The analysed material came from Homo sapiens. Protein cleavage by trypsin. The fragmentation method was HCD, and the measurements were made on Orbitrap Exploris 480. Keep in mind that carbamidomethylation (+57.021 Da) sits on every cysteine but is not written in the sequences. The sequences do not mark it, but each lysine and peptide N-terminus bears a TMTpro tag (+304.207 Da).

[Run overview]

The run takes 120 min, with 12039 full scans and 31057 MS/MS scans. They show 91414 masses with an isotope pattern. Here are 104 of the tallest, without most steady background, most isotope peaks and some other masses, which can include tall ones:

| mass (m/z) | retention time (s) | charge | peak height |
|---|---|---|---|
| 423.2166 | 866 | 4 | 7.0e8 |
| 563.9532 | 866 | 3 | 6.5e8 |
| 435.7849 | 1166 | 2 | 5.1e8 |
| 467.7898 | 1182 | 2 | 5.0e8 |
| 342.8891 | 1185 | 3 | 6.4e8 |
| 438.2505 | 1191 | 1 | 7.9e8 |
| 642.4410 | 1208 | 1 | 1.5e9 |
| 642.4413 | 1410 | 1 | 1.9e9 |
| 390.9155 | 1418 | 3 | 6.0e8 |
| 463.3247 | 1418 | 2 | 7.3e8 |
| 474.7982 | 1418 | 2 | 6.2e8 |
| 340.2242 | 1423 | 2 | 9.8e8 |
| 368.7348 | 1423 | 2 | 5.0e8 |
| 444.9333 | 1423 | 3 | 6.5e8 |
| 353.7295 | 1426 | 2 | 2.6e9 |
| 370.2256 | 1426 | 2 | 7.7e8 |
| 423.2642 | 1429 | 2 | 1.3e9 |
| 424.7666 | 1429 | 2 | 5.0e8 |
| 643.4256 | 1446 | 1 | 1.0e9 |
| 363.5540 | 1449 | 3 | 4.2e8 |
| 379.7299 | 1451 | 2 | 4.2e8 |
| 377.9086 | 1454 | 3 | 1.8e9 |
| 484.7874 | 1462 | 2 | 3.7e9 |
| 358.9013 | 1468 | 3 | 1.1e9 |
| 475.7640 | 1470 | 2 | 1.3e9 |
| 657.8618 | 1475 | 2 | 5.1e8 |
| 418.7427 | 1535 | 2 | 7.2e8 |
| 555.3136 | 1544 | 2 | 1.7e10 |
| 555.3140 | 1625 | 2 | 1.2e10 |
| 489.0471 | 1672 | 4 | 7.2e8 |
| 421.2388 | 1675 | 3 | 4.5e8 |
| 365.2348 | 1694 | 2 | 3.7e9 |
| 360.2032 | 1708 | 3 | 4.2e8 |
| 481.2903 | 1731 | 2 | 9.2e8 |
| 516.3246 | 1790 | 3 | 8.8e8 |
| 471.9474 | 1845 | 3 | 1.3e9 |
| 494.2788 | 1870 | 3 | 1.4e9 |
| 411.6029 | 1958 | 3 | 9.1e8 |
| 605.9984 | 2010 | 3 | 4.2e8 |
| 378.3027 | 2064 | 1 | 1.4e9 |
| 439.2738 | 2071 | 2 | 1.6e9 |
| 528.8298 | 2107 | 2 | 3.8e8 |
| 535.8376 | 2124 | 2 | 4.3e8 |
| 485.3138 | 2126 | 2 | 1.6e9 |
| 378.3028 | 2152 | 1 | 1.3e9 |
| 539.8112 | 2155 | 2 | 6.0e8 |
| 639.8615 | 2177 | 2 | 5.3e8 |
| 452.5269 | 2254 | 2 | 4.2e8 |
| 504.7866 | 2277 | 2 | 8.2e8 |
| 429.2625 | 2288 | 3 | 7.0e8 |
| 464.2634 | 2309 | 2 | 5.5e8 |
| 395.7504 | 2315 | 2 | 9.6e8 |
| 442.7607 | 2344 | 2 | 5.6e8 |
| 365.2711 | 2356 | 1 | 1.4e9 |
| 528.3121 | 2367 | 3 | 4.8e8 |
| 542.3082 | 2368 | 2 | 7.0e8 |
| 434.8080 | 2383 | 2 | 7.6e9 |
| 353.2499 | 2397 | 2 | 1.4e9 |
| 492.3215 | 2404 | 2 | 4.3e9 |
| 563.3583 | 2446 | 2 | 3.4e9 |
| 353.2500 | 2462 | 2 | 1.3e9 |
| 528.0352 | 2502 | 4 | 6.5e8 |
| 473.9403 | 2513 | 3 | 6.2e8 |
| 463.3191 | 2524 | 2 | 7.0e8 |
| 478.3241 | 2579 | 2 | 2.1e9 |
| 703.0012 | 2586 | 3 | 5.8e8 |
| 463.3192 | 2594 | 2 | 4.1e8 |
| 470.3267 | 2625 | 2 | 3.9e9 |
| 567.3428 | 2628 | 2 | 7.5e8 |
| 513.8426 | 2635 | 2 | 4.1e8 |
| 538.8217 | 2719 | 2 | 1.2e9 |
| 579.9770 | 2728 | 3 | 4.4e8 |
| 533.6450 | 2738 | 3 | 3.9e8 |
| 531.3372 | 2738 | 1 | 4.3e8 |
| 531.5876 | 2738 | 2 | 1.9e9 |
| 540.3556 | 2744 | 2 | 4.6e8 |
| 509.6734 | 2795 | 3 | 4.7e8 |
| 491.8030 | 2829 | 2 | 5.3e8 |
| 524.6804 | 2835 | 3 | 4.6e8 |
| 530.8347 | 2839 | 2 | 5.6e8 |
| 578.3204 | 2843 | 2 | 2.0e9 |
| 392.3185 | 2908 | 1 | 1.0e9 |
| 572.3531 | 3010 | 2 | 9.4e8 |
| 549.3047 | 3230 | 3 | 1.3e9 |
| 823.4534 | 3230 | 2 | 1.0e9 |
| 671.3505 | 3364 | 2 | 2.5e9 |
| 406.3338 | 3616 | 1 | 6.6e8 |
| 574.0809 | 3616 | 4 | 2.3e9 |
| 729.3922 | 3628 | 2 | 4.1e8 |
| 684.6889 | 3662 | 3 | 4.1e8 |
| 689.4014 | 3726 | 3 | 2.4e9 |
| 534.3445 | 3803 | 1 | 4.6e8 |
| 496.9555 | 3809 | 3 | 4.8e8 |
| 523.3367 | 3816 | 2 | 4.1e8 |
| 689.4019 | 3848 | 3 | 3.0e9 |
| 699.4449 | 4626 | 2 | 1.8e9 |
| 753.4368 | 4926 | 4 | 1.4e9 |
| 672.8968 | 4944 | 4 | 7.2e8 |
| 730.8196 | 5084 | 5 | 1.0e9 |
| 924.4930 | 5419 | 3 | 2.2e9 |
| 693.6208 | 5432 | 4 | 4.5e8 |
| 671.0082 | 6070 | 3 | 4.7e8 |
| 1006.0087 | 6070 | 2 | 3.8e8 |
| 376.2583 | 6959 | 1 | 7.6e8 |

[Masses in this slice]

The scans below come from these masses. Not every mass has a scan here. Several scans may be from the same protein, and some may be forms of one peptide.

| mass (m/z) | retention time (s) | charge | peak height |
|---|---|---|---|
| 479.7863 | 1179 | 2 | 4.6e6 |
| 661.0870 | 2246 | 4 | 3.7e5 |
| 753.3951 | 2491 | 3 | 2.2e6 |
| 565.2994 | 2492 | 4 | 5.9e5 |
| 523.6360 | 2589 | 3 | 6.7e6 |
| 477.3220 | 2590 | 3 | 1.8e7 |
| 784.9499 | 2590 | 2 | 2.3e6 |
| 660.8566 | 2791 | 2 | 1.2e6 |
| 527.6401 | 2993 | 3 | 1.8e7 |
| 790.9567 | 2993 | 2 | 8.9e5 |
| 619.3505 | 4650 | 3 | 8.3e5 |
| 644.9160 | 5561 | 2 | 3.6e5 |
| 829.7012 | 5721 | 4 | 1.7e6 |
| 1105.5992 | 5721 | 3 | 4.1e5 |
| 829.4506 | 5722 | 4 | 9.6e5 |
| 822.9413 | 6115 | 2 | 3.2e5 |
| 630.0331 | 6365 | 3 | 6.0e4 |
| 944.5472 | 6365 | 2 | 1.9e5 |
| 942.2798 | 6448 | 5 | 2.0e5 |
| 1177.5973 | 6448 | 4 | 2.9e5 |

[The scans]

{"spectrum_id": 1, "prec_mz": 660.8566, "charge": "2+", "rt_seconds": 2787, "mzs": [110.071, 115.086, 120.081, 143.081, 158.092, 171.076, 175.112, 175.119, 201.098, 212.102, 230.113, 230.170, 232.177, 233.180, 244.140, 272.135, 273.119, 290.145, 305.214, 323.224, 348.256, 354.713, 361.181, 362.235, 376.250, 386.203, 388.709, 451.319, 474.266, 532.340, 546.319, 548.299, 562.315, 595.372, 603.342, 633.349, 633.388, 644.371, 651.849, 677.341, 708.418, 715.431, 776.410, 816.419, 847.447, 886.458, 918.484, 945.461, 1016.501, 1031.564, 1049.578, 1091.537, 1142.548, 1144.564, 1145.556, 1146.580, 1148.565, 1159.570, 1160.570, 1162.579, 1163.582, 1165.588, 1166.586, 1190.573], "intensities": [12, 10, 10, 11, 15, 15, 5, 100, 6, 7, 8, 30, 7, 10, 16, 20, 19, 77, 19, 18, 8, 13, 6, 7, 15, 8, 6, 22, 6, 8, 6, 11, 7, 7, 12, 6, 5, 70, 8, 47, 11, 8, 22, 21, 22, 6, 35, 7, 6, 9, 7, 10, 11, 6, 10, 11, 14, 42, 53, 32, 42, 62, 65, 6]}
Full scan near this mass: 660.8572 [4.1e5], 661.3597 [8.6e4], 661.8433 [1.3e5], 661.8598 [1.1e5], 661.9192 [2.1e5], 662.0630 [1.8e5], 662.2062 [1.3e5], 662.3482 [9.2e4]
Possible identities:
- AEGDVAALN(+0.98)R	99%
Protein: Tropomyosin alpha-4 chain (TPM4, P67936)
Ion assignments:
175.119	y1
290.145	y2
474.266	y4
644.371	y6
816.419	y8
945.461	y9
376.250	b1
562.315	b3
677.341	b4
776.410	b5
847.447	b6
918.484	b7
1031.564	b8
158.092	y1-NH3
272.135	y2-H2O
273.119	y2-NH3
386.203	y3-NH3
348.256	a1
651.849	parent-H2O 2+
115.086	internal AA-CO
143.081	internal AA
305.214	whole tag

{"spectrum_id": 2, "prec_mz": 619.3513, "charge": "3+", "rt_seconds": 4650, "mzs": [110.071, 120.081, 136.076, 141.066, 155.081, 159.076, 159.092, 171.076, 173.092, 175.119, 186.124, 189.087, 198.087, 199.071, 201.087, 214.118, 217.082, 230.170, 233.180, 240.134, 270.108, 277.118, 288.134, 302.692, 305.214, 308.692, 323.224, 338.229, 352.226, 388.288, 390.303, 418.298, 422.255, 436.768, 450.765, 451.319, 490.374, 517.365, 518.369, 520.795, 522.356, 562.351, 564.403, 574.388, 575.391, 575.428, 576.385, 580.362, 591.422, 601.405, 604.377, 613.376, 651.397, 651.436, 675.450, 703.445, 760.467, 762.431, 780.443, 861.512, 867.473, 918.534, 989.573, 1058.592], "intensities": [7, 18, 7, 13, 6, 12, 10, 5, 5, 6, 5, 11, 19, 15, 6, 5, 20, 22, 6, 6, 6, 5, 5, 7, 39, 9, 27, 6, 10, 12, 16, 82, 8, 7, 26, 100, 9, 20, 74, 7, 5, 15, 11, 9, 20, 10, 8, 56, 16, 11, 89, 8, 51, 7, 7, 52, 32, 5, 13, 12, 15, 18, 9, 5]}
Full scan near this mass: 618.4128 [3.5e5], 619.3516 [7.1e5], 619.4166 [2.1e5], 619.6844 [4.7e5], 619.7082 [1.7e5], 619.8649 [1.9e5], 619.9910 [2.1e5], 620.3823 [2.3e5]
Possible identities:
- LWVGTGASEAEK	99%
Protein: Gelsolin (GSN, P06396)
Ion assignments:
451.319	y1
580.362	y2
651.397	y3
780.443	y4
867.473	y5
418.298	b1
604.377	b2
703.445	b3
760.467	b4
861.512	b5
918.534	b6
989.573	b7
562.351	y2-H2O
762.431	y4-H2O
1058.592	b8-H2O
390.303	a1
576.385	a2
675.450	a3
141.066	internal GT-H2O
159.076	internal GT
173.092	internal EA-CO
189.087	internal SE-CO
199.071	internal SE-H2O
201.087	internal EA
217.082	internal SE
159.092	imm(W)
305.214	whole tag

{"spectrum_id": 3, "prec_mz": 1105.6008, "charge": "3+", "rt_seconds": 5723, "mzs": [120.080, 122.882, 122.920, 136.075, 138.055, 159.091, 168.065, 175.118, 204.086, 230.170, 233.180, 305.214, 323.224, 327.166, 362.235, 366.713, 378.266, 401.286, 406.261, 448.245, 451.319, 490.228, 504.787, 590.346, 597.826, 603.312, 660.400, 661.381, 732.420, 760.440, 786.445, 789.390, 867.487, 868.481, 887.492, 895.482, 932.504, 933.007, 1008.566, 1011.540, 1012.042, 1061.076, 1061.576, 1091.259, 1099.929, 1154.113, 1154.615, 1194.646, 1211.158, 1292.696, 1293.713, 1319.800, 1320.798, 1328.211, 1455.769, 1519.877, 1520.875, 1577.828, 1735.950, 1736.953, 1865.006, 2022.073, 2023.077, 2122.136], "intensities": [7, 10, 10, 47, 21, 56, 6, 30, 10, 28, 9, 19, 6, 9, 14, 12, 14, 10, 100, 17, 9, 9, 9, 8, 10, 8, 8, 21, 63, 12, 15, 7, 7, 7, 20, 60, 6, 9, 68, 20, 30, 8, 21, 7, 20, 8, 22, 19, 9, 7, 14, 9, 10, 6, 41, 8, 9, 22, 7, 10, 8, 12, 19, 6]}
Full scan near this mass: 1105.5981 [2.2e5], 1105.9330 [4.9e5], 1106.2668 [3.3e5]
Possible identities:
- TPSAAYLWVGTGASEAEKTGAQELLR	99%
Protein: Gelsolin (GSN, P06396)
Ion assignments:
175.118	y1
401.286	y3
786.445	y7
887.492	y8
1319.800	y9
660.400	y9 2+
1519.877	y11
760.440	y11 2+
1735.950	y13
868.481	y13 2+
932.504	y15 2+
2022.073	y17
1011.540	y17 2+
1061.076	y18 2+
1154.113	y19 2+
406.261	b1
590.346	b3
661.381	b4
732.420	b5
895.482	b6
1008.566	b7
1194.646	b8
1293.713	b9
378.266	a1
867.487	a6
1099.929	parent-NH3 3+
327.166	internal PSAA
490.228	internal PSAAY
603.312	internal PSAAYL
136.075	imm(Y)
159.091	imm(W)
305.214	whole tag
933.007	y15 2+ isotope
1012.042	y17 2+ isotope
1320.798	y9 isotope
1520.875	y11 isotope
1736.953	y13 isotope
2023.077	y17 isotope

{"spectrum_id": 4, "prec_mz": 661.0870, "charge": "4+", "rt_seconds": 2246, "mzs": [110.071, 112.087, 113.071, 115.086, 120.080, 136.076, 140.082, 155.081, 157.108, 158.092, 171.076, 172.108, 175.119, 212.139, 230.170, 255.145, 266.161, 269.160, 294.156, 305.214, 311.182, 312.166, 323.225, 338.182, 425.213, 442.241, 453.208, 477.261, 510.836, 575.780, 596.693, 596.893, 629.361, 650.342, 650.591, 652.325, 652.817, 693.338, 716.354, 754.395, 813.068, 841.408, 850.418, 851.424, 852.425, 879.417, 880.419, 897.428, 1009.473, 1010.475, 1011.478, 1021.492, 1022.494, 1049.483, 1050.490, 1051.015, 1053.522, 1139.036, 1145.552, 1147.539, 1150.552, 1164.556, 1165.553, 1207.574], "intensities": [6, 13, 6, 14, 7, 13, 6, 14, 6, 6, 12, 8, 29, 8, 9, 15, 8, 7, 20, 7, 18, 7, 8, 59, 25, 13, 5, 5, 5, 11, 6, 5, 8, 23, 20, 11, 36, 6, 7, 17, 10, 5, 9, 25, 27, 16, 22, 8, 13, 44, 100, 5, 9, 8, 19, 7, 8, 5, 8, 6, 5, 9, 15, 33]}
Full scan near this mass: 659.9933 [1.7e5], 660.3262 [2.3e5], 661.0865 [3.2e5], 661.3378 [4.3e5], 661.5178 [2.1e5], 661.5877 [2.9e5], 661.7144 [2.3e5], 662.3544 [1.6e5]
Possible identities: unidentified

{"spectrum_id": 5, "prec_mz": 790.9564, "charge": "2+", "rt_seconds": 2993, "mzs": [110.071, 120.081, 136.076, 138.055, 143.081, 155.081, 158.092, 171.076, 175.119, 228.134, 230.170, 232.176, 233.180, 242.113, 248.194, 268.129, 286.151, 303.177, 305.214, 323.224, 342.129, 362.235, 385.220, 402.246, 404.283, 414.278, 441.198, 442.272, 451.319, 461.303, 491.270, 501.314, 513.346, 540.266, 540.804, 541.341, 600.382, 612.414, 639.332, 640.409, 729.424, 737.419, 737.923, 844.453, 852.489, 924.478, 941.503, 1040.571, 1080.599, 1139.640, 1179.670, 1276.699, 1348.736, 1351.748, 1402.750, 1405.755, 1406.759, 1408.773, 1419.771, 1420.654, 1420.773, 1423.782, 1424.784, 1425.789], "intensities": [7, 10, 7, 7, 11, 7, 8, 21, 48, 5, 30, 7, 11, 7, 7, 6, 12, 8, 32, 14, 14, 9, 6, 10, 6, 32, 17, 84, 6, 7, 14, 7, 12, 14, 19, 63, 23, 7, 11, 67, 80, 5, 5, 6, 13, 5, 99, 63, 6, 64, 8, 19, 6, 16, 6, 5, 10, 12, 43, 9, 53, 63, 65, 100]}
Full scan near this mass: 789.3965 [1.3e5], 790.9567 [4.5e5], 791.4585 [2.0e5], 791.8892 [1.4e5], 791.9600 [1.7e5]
Possible identities:
- HVVPN(+0.98)EVVVQR	99%
Protein: Gelsolin (GSN, P06396)
Ion assignments:
175.119	y1
303.177	y2
402.246	y3
501.314	y4
600.382	y5
729.424	y6
844.453	y7
941.503	y8
1040.571	y9
1139.640	y10
442.272	b1
541.341	b2
640.409	b3
852.489	b5
491.270	b6 2+
1080.599	b7
540.804	b7 2+
1179.670	b8
158.092	y1-NH3
286.151	y2-NH3
385.220	y3-NH3
924.478	y8-NH3
414.278	a1
513.346	a2
612.414	a3
228.134	internal VQ
342.129	internal PN(+0.98)E
441.198	internal VPN(+0.98)E
540.266	internal PN(+0.98)EVV
639.332	internal PN(+0.98)EVVV
110.071	imm(H)
305.214	whole tag

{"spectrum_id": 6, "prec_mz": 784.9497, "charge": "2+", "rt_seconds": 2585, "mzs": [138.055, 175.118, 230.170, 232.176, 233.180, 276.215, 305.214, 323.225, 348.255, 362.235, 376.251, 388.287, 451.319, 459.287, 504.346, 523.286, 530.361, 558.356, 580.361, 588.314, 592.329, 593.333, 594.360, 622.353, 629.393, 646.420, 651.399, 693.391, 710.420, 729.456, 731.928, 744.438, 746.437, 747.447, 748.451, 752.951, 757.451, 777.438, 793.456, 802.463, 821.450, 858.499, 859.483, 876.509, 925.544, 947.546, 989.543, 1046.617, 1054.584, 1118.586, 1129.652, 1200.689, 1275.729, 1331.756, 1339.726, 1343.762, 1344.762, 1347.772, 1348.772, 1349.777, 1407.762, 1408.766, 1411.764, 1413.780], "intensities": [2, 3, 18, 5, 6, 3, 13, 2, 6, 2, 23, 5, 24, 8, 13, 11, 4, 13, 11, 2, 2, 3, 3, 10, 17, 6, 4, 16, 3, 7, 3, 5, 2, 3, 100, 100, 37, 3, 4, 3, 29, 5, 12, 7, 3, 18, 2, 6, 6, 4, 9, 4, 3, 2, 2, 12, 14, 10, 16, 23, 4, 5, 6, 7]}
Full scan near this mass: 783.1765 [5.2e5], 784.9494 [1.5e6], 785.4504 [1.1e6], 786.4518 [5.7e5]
Possible identities:
- AM(+15.99)VAQPAEK	99%
Protein: Protein Niban 1 (NIBAN1, Q9BZQ8)
Ion assignments:
451.319	y1
580.361	y2
651.399	y3
748.451	y4
876.509	y5
947.546	y6
1046.617	y7
376.251	b1
523.286	b2
622.353	b3
693.391	b4
821.450	b5
989.543	b7
1118.586	b8
858.499	y5-H2O
859.483	y5-NH3
1129.652	y8-CH4SO
459.287	b2-CH4SO
558.356	b3-CH4SO
629.393	b4-CH4SO
757.451	b5-CH4SO
925.544	b7-CH4SO
1054.584	b8-CH4SO
348.255	a1
594.360	a3
793.456	a5
752.951	parent-CH4SO 2+
305.214	whole tag

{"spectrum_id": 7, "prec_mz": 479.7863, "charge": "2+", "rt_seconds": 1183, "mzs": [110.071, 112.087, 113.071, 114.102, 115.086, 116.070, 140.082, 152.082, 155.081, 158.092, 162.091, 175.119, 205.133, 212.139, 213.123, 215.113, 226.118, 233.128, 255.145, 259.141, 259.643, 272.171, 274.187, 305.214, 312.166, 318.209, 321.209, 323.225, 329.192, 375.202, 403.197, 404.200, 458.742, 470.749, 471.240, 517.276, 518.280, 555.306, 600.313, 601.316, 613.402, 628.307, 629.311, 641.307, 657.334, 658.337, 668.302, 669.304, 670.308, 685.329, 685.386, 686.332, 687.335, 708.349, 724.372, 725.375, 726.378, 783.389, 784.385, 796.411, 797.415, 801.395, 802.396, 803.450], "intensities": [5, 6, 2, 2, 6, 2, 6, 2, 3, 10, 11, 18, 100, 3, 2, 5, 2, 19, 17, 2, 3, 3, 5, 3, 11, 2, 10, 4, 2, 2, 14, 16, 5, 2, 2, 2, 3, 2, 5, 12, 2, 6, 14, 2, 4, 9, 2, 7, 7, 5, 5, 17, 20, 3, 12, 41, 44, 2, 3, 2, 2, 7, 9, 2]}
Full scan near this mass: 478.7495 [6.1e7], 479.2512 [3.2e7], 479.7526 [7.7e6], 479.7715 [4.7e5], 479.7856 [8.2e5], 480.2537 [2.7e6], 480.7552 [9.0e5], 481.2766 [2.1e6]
Possible identities: unassigned

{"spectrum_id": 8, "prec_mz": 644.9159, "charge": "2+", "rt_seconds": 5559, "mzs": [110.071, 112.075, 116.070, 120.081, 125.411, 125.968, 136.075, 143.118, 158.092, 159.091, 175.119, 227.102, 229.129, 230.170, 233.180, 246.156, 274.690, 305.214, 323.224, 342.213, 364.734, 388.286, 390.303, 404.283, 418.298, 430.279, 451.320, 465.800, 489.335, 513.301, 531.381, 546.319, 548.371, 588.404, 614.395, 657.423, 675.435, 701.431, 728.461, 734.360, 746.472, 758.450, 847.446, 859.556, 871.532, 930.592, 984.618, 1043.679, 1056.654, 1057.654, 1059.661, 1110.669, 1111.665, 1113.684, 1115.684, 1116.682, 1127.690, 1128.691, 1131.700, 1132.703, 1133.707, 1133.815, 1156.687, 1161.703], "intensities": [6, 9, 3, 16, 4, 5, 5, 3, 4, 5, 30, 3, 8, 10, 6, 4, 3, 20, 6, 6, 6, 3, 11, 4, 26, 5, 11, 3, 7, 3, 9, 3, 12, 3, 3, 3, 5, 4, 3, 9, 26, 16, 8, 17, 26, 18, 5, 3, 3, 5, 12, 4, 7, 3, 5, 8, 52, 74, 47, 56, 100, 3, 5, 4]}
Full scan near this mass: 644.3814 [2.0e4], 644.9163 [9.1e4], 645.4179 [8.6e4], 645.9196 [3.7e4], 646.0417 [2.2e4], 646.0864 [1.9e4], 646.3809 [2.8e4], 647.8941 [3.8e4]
Possible identities:
- LLGSALALAR	99%
Protein: NADPH oxidase 2 (CYBB, P04839)
Ion assignments:
175.119	y1
246.156	y2
430.279	y4
614.395	y6
701.431	y7
758.450	y8
871.532	y9
418.298	b1
531.381	b2
588.404	b3
675.435	b4
746.472	b5
859.556	b6
930.592	b7
1043.679	b8
158.092	y1-NH3
229.129	y2-NH3
342.213	y3-NH3
657.423	b4-H2O
728.461	b5-H2O
390.303	a1
305.214	whole tag

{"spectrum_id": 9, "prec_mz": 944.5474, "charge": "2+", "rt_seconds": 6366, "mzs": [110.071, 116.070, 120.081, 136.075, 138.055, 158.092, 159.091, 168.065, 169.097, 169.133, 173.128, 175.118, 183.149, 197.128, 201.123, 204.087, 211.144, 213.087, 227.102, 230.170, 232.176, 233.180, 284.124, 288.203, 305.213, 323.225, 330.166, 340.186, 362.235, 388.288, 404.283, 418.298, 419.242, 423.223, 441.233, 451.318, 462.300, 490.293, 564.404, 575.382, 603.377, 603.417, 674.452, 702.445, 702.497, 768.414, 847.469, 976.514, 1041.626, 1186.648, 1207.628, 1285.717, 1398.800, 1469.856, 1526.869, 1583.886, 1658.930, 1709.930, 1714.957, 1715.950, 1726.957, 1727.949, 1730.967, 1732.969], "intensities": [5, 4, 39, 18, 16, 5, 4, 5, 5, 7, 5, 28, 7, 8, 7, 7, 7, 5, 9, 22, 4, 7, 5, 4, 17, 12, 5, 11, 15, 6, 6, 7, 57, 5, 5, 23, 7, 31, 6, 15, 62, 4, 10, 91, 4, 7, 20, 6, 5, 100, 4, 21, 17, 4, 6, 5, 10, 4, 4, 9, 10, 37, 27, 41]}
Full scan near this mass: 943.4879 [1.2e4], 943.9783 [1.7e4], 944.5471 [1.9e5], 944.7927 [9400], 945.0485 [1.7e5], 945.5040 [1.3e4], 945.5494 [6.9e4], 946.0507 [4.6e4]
Possible identities:
- GQLVPLETVLDMLR	99%
Protein: Adenylate kinase isoenzyme 1 (AK1, P00568)
Ion assignments:
175.118	y1
288.203	y2
419.242	y3
847.469	y7
976.514	y8
1186.648	y10
1285.717	y11
1398.800	y12
1526.869	y13
362.235	b1
490.293	b2
603.377	b3
702.445	b4
1041.626	b7
1469.856	b11
158.092	y1-NH3
462.300	a2
575.382	a3
674.452	a4
169.133	internal VP-CO
173.128	internal TV-CO
183.149	internal PL-CO
197.128	internal VP
201.123	internal TV
211.144	internal PL
330.166	internal ETV
340.186	internal PLE
441.233	internal PLET
305.213	whole tag

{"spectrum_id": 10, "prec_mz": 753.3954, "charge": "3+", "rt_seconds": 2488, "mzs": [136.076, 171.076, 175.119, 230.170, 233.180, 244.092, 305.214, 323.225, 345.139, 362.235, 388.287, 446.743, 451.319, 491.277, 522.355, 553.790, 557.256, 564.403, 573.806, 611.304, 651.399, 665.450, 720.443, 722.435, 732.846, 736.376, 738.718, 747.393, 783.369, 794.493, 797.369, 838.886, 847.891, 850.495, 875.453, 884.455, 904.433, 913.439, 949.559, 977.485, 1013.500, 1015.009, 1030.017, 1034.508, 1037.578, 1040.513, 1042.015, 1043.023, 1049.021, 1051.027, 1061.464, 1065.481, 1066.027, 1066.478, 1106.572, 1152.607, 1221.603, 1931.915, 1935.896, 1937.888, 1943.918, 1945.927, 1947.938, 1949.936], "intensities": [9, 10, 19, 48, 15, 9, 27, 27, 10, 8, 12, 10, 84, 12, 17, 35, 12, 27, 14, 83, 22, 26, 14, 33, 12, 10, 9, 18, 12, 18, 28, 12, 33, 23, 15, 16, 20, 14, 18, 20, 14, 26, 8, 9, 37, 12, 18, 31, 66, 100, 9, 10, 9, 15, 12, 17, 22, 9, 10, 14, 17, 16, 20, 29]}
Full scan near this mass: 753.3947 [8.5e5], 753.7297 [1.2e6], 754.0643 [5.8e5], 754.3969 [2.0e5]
Possible identities:
- GETSGRVDDNEETIK	99%
Protein: Adenylate kinase isoenzyme 1 (AK1, P00568)
Ion assignments:
451.319	y1
564.403	y2
665.450	y3
794.493	y4
1037.578	y6
1152.607	y7
884.455	y13 2+
362.235	b1
491.277	b2
736.376	b5
446.743	b6 2+
1106.572	b8
553.790	b8 2+
1221.603	b9
611.304	b9 2+
732.846	b11 2+
797.369	b12 2+
847.891	b13 2+
904.433	b14 2+
875.453	b6-NH3
838.886	b13-H2O 2+
747.393	parent-H2O 3+
305.214	whole tag

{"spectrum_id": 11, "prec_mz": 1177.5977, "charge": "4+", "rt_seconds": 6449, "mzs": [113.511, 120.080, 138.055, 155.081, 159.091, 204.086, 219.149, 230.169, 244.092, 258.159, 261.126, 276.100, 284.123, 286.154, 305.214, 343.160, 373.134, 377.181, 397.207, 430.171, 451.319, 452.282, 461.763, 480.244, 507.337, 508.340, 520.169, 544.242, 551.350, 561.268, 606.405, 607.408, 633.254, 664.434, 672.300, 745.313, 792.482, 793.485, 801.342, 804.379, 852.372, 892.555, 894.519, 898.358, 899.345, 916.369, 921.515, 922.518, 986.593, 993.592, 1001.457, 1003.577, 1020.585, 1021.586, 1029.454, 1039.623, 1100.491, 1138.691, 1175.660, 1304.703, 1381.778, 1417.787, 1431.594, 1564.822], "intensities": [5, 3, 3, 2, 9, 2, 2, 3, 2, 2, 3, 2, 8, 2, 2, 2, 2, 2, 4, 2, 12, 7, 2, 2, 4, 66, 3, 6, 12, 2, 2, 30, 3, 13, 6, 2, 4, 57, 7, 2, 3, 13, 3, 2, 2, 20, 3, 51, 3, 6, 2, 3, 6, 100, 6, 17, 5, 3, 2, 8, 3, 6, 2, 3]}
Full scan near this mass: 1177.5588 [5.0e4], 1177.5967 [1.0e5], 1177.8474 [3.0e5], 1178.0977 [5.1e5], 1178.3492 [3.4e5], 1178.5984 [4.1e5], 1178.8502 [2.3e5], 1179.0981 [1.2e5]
Possible identities:
- FVIEEVPGELM(+15.99)QEDLATDDVM(+15.99)LLDTWDQVFVWVGK	98%
Protein: Gelsolin (GSN, P06396)
Ion assignments:
451.319	y1
508.340	y2
607.408	y3
892.555	y5
1039.623	y6
1138.691	y7
1381.778	y9
452.282	b1
551.350	b2
664.434	b3
922.518	b5
1021.586	b6
1175.660	b8
1304.703	b9
1417.787	b10
1564.822	b11
1003.577	b6-H2O
894.519	a5
993.592	a6
155.081	internal PG
244.092	internal DQ
258.159	internal VW-CO
261.126	internal LM(+15.99)
276.100	internal M(+15.99)Q
284.123	internal PGE
286.154	internal VW
343.160	internal DQV
373.134	internal QED
397.207	internal PGEL
430.171	internal WDQ
520.169	internal M(+15.99)QED
544.242	internal PGELM(+15.99)
672.300	internal PGELM(+15.99)Q
120.080	imm(F)
159.091	imm(W)
305.214	whole tag

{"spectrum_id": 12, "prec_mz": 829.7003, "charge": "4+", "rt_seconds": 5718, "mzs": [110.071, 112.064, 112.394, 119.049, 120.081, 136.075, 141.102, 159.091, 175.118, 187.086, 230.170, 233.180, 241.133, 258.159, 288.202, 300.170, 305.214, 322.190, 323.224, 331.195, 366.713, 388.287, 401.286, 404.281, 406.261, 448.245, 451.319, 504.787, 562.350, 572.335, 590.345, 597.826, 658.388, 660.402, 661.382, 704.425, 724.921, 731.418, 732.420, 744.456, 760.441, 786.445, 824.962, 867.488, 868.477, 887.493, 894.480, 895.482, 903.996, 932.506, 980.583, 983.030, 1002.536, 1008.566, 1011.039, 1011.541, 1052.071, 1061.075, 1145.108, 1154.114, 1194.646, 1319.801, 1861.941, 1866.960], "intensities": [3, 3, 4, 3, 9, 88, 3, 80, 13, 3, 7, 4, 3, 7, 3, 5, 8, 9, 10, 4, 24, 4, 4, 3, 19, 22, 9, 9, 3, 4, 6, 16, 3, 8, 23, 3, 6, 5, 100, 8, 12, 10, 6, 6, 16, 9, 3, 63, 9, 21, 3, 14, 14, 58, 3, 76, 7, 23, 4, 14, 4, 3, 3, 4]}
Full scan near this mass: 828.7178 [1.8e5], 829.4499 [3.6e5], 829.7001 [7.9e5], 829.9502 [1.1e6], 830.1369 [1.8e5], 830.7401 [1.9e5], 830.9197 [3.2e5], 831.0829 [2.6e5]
Possible identities:
- TPSAAYLWVGTGASEAEKTGAQELLR via the M+1 peak	99%
Protein: Gelsolin (GSN, P06396)
Ion assignments:
175.118	y1
288.202	y2
401.286	y3
658.388	y5
786.445	y7
887.493	y8
1319.801	y9
660.402	y9 2+
724.921	y10 2+
760.441	y11 2+
824.962	y12 2+
868.477	y13 2+
903.996	y14 2+
932.506	y15 2+
983.030	y16 2+
1011.541	y17 2+
1061.075	y18 2+
1154.114	y19 2+
406.261	b1
590.345	b3
661.382	b4
732.420	b5
895.482	b6
1008.566	b7
1194.646	b8
1866.960	b16
1002.536	y17-H2O 2+
1052.071	y18-H2O 2+
1145.108	y19-H2O 2+
572.335	b3-H2O
562.350	a3
704.425	a5
867.488	a6
300.170	internal LW
136.075	imm(Y)
159.091	imm(W)
305.214	whole tag

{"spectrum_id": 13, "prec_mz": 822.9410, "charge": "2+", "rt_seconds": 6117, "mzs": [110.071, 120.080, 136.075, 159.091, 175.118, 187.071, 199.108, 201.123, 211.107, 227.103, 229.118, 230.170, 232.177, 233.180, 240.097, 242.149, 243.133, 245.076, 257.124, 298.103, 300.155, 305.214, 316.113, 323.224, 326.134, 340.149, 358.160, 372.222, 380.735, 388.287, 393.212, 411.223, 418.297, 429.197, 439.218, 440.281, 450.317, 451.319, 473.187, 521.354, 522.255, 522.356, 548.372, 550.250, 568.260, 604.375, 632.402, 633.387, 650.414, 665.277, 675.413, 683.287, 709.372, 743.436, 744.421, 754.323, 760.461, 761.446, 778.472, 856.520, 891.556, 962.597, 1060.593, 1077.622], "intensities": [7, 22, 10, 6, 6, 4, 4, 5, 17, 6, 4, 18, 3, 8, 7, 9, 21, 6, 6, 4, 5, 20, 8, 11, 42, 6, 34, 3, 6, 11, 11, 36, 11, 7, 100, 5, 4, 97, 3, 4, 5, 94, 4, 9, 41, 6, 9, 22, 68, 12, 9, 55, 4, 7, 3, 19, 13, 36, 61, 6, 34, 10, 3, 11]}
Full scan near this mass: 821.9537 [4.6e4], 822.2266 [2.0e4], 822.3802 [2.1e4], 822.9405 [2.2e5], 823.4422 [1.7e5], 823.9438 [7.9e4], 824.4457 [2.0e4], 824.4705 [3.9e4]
Possible identities: unidentified

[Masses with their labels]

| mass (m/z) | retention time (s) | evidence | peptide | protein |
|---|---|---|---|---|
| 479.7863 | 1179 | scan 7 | unknown | - |
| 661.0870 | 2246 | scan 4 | unknown | - |
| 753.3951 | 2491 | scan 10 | GETSGRVDDNEETIK | AK1 |
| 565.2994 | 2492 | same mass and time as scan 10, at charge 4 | GETSGRVDDNEETIK | AK1 |
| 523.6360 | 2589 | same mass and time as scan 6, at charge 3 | AM(+15.99)VAQPAEK | NIBAN1 |
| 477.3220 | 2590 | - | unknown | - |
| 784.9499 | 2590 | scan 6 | AM(+15.99)VAQPAEK | NIBAN1 |
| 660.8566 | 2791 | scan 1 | AEGDVAALN(+0.98)R | TPM4 |
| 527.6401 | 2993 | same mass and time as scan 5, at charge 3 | HVVPN(+0.98)EVVVQR | GSN |
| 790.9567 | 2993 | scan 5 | HVVPN(+0.98)EVVVQR | GSN |
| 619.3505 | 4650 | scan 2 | LWVGTGASEAEK | GSN |
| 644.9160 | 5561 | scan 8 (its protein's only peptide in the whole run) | LLGSALALAR | CYBB (rests on one peptide) |
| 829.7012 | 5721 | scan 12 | TPSAAYLWVGTGASEAEKTGAQELLR via the M+1 peak | GSN |
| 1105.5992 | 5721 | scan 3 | TPSAAYLWVGTGASEAEKTGAQELLR | GSN |
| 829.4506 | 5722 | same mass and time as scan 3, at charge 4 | TPSAAYLWVGTGASEAEKTGAQELLR | GSN |
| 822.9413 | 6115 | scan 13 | unknown | - |
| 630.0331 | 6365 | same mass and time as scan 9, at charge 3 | GQLVPLETVLDMLR | AK1 |
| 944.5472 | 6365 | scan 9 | GQLVPLETVLDMLR | AK1 |
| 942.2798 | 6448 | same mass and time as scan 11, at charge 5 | FVIEEVPGELM(+15.99)QEDLATDDVM(+15.99)LLDTWDQVFVWVGK | GSN |
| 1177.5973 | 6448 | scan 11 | FVIEEVPGELM(+15.99)QEDLATDDVM(+15.99)LLDTWDQVFVWVGK | GSN |

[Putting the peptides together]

- Scans 2, 3, 5, 11 and 12: 4 peptides of Gelsolin (GSN, P06396). These scans cover residues 178-188, 598-623 and 679-713 of its 782 residues.
- Scans 9 and 10: 2 peptides of Adenylate kinase isoenzyme 1 (AK1, P00568). These scans cover residues 64-77 and 133-147 of its 194 residues.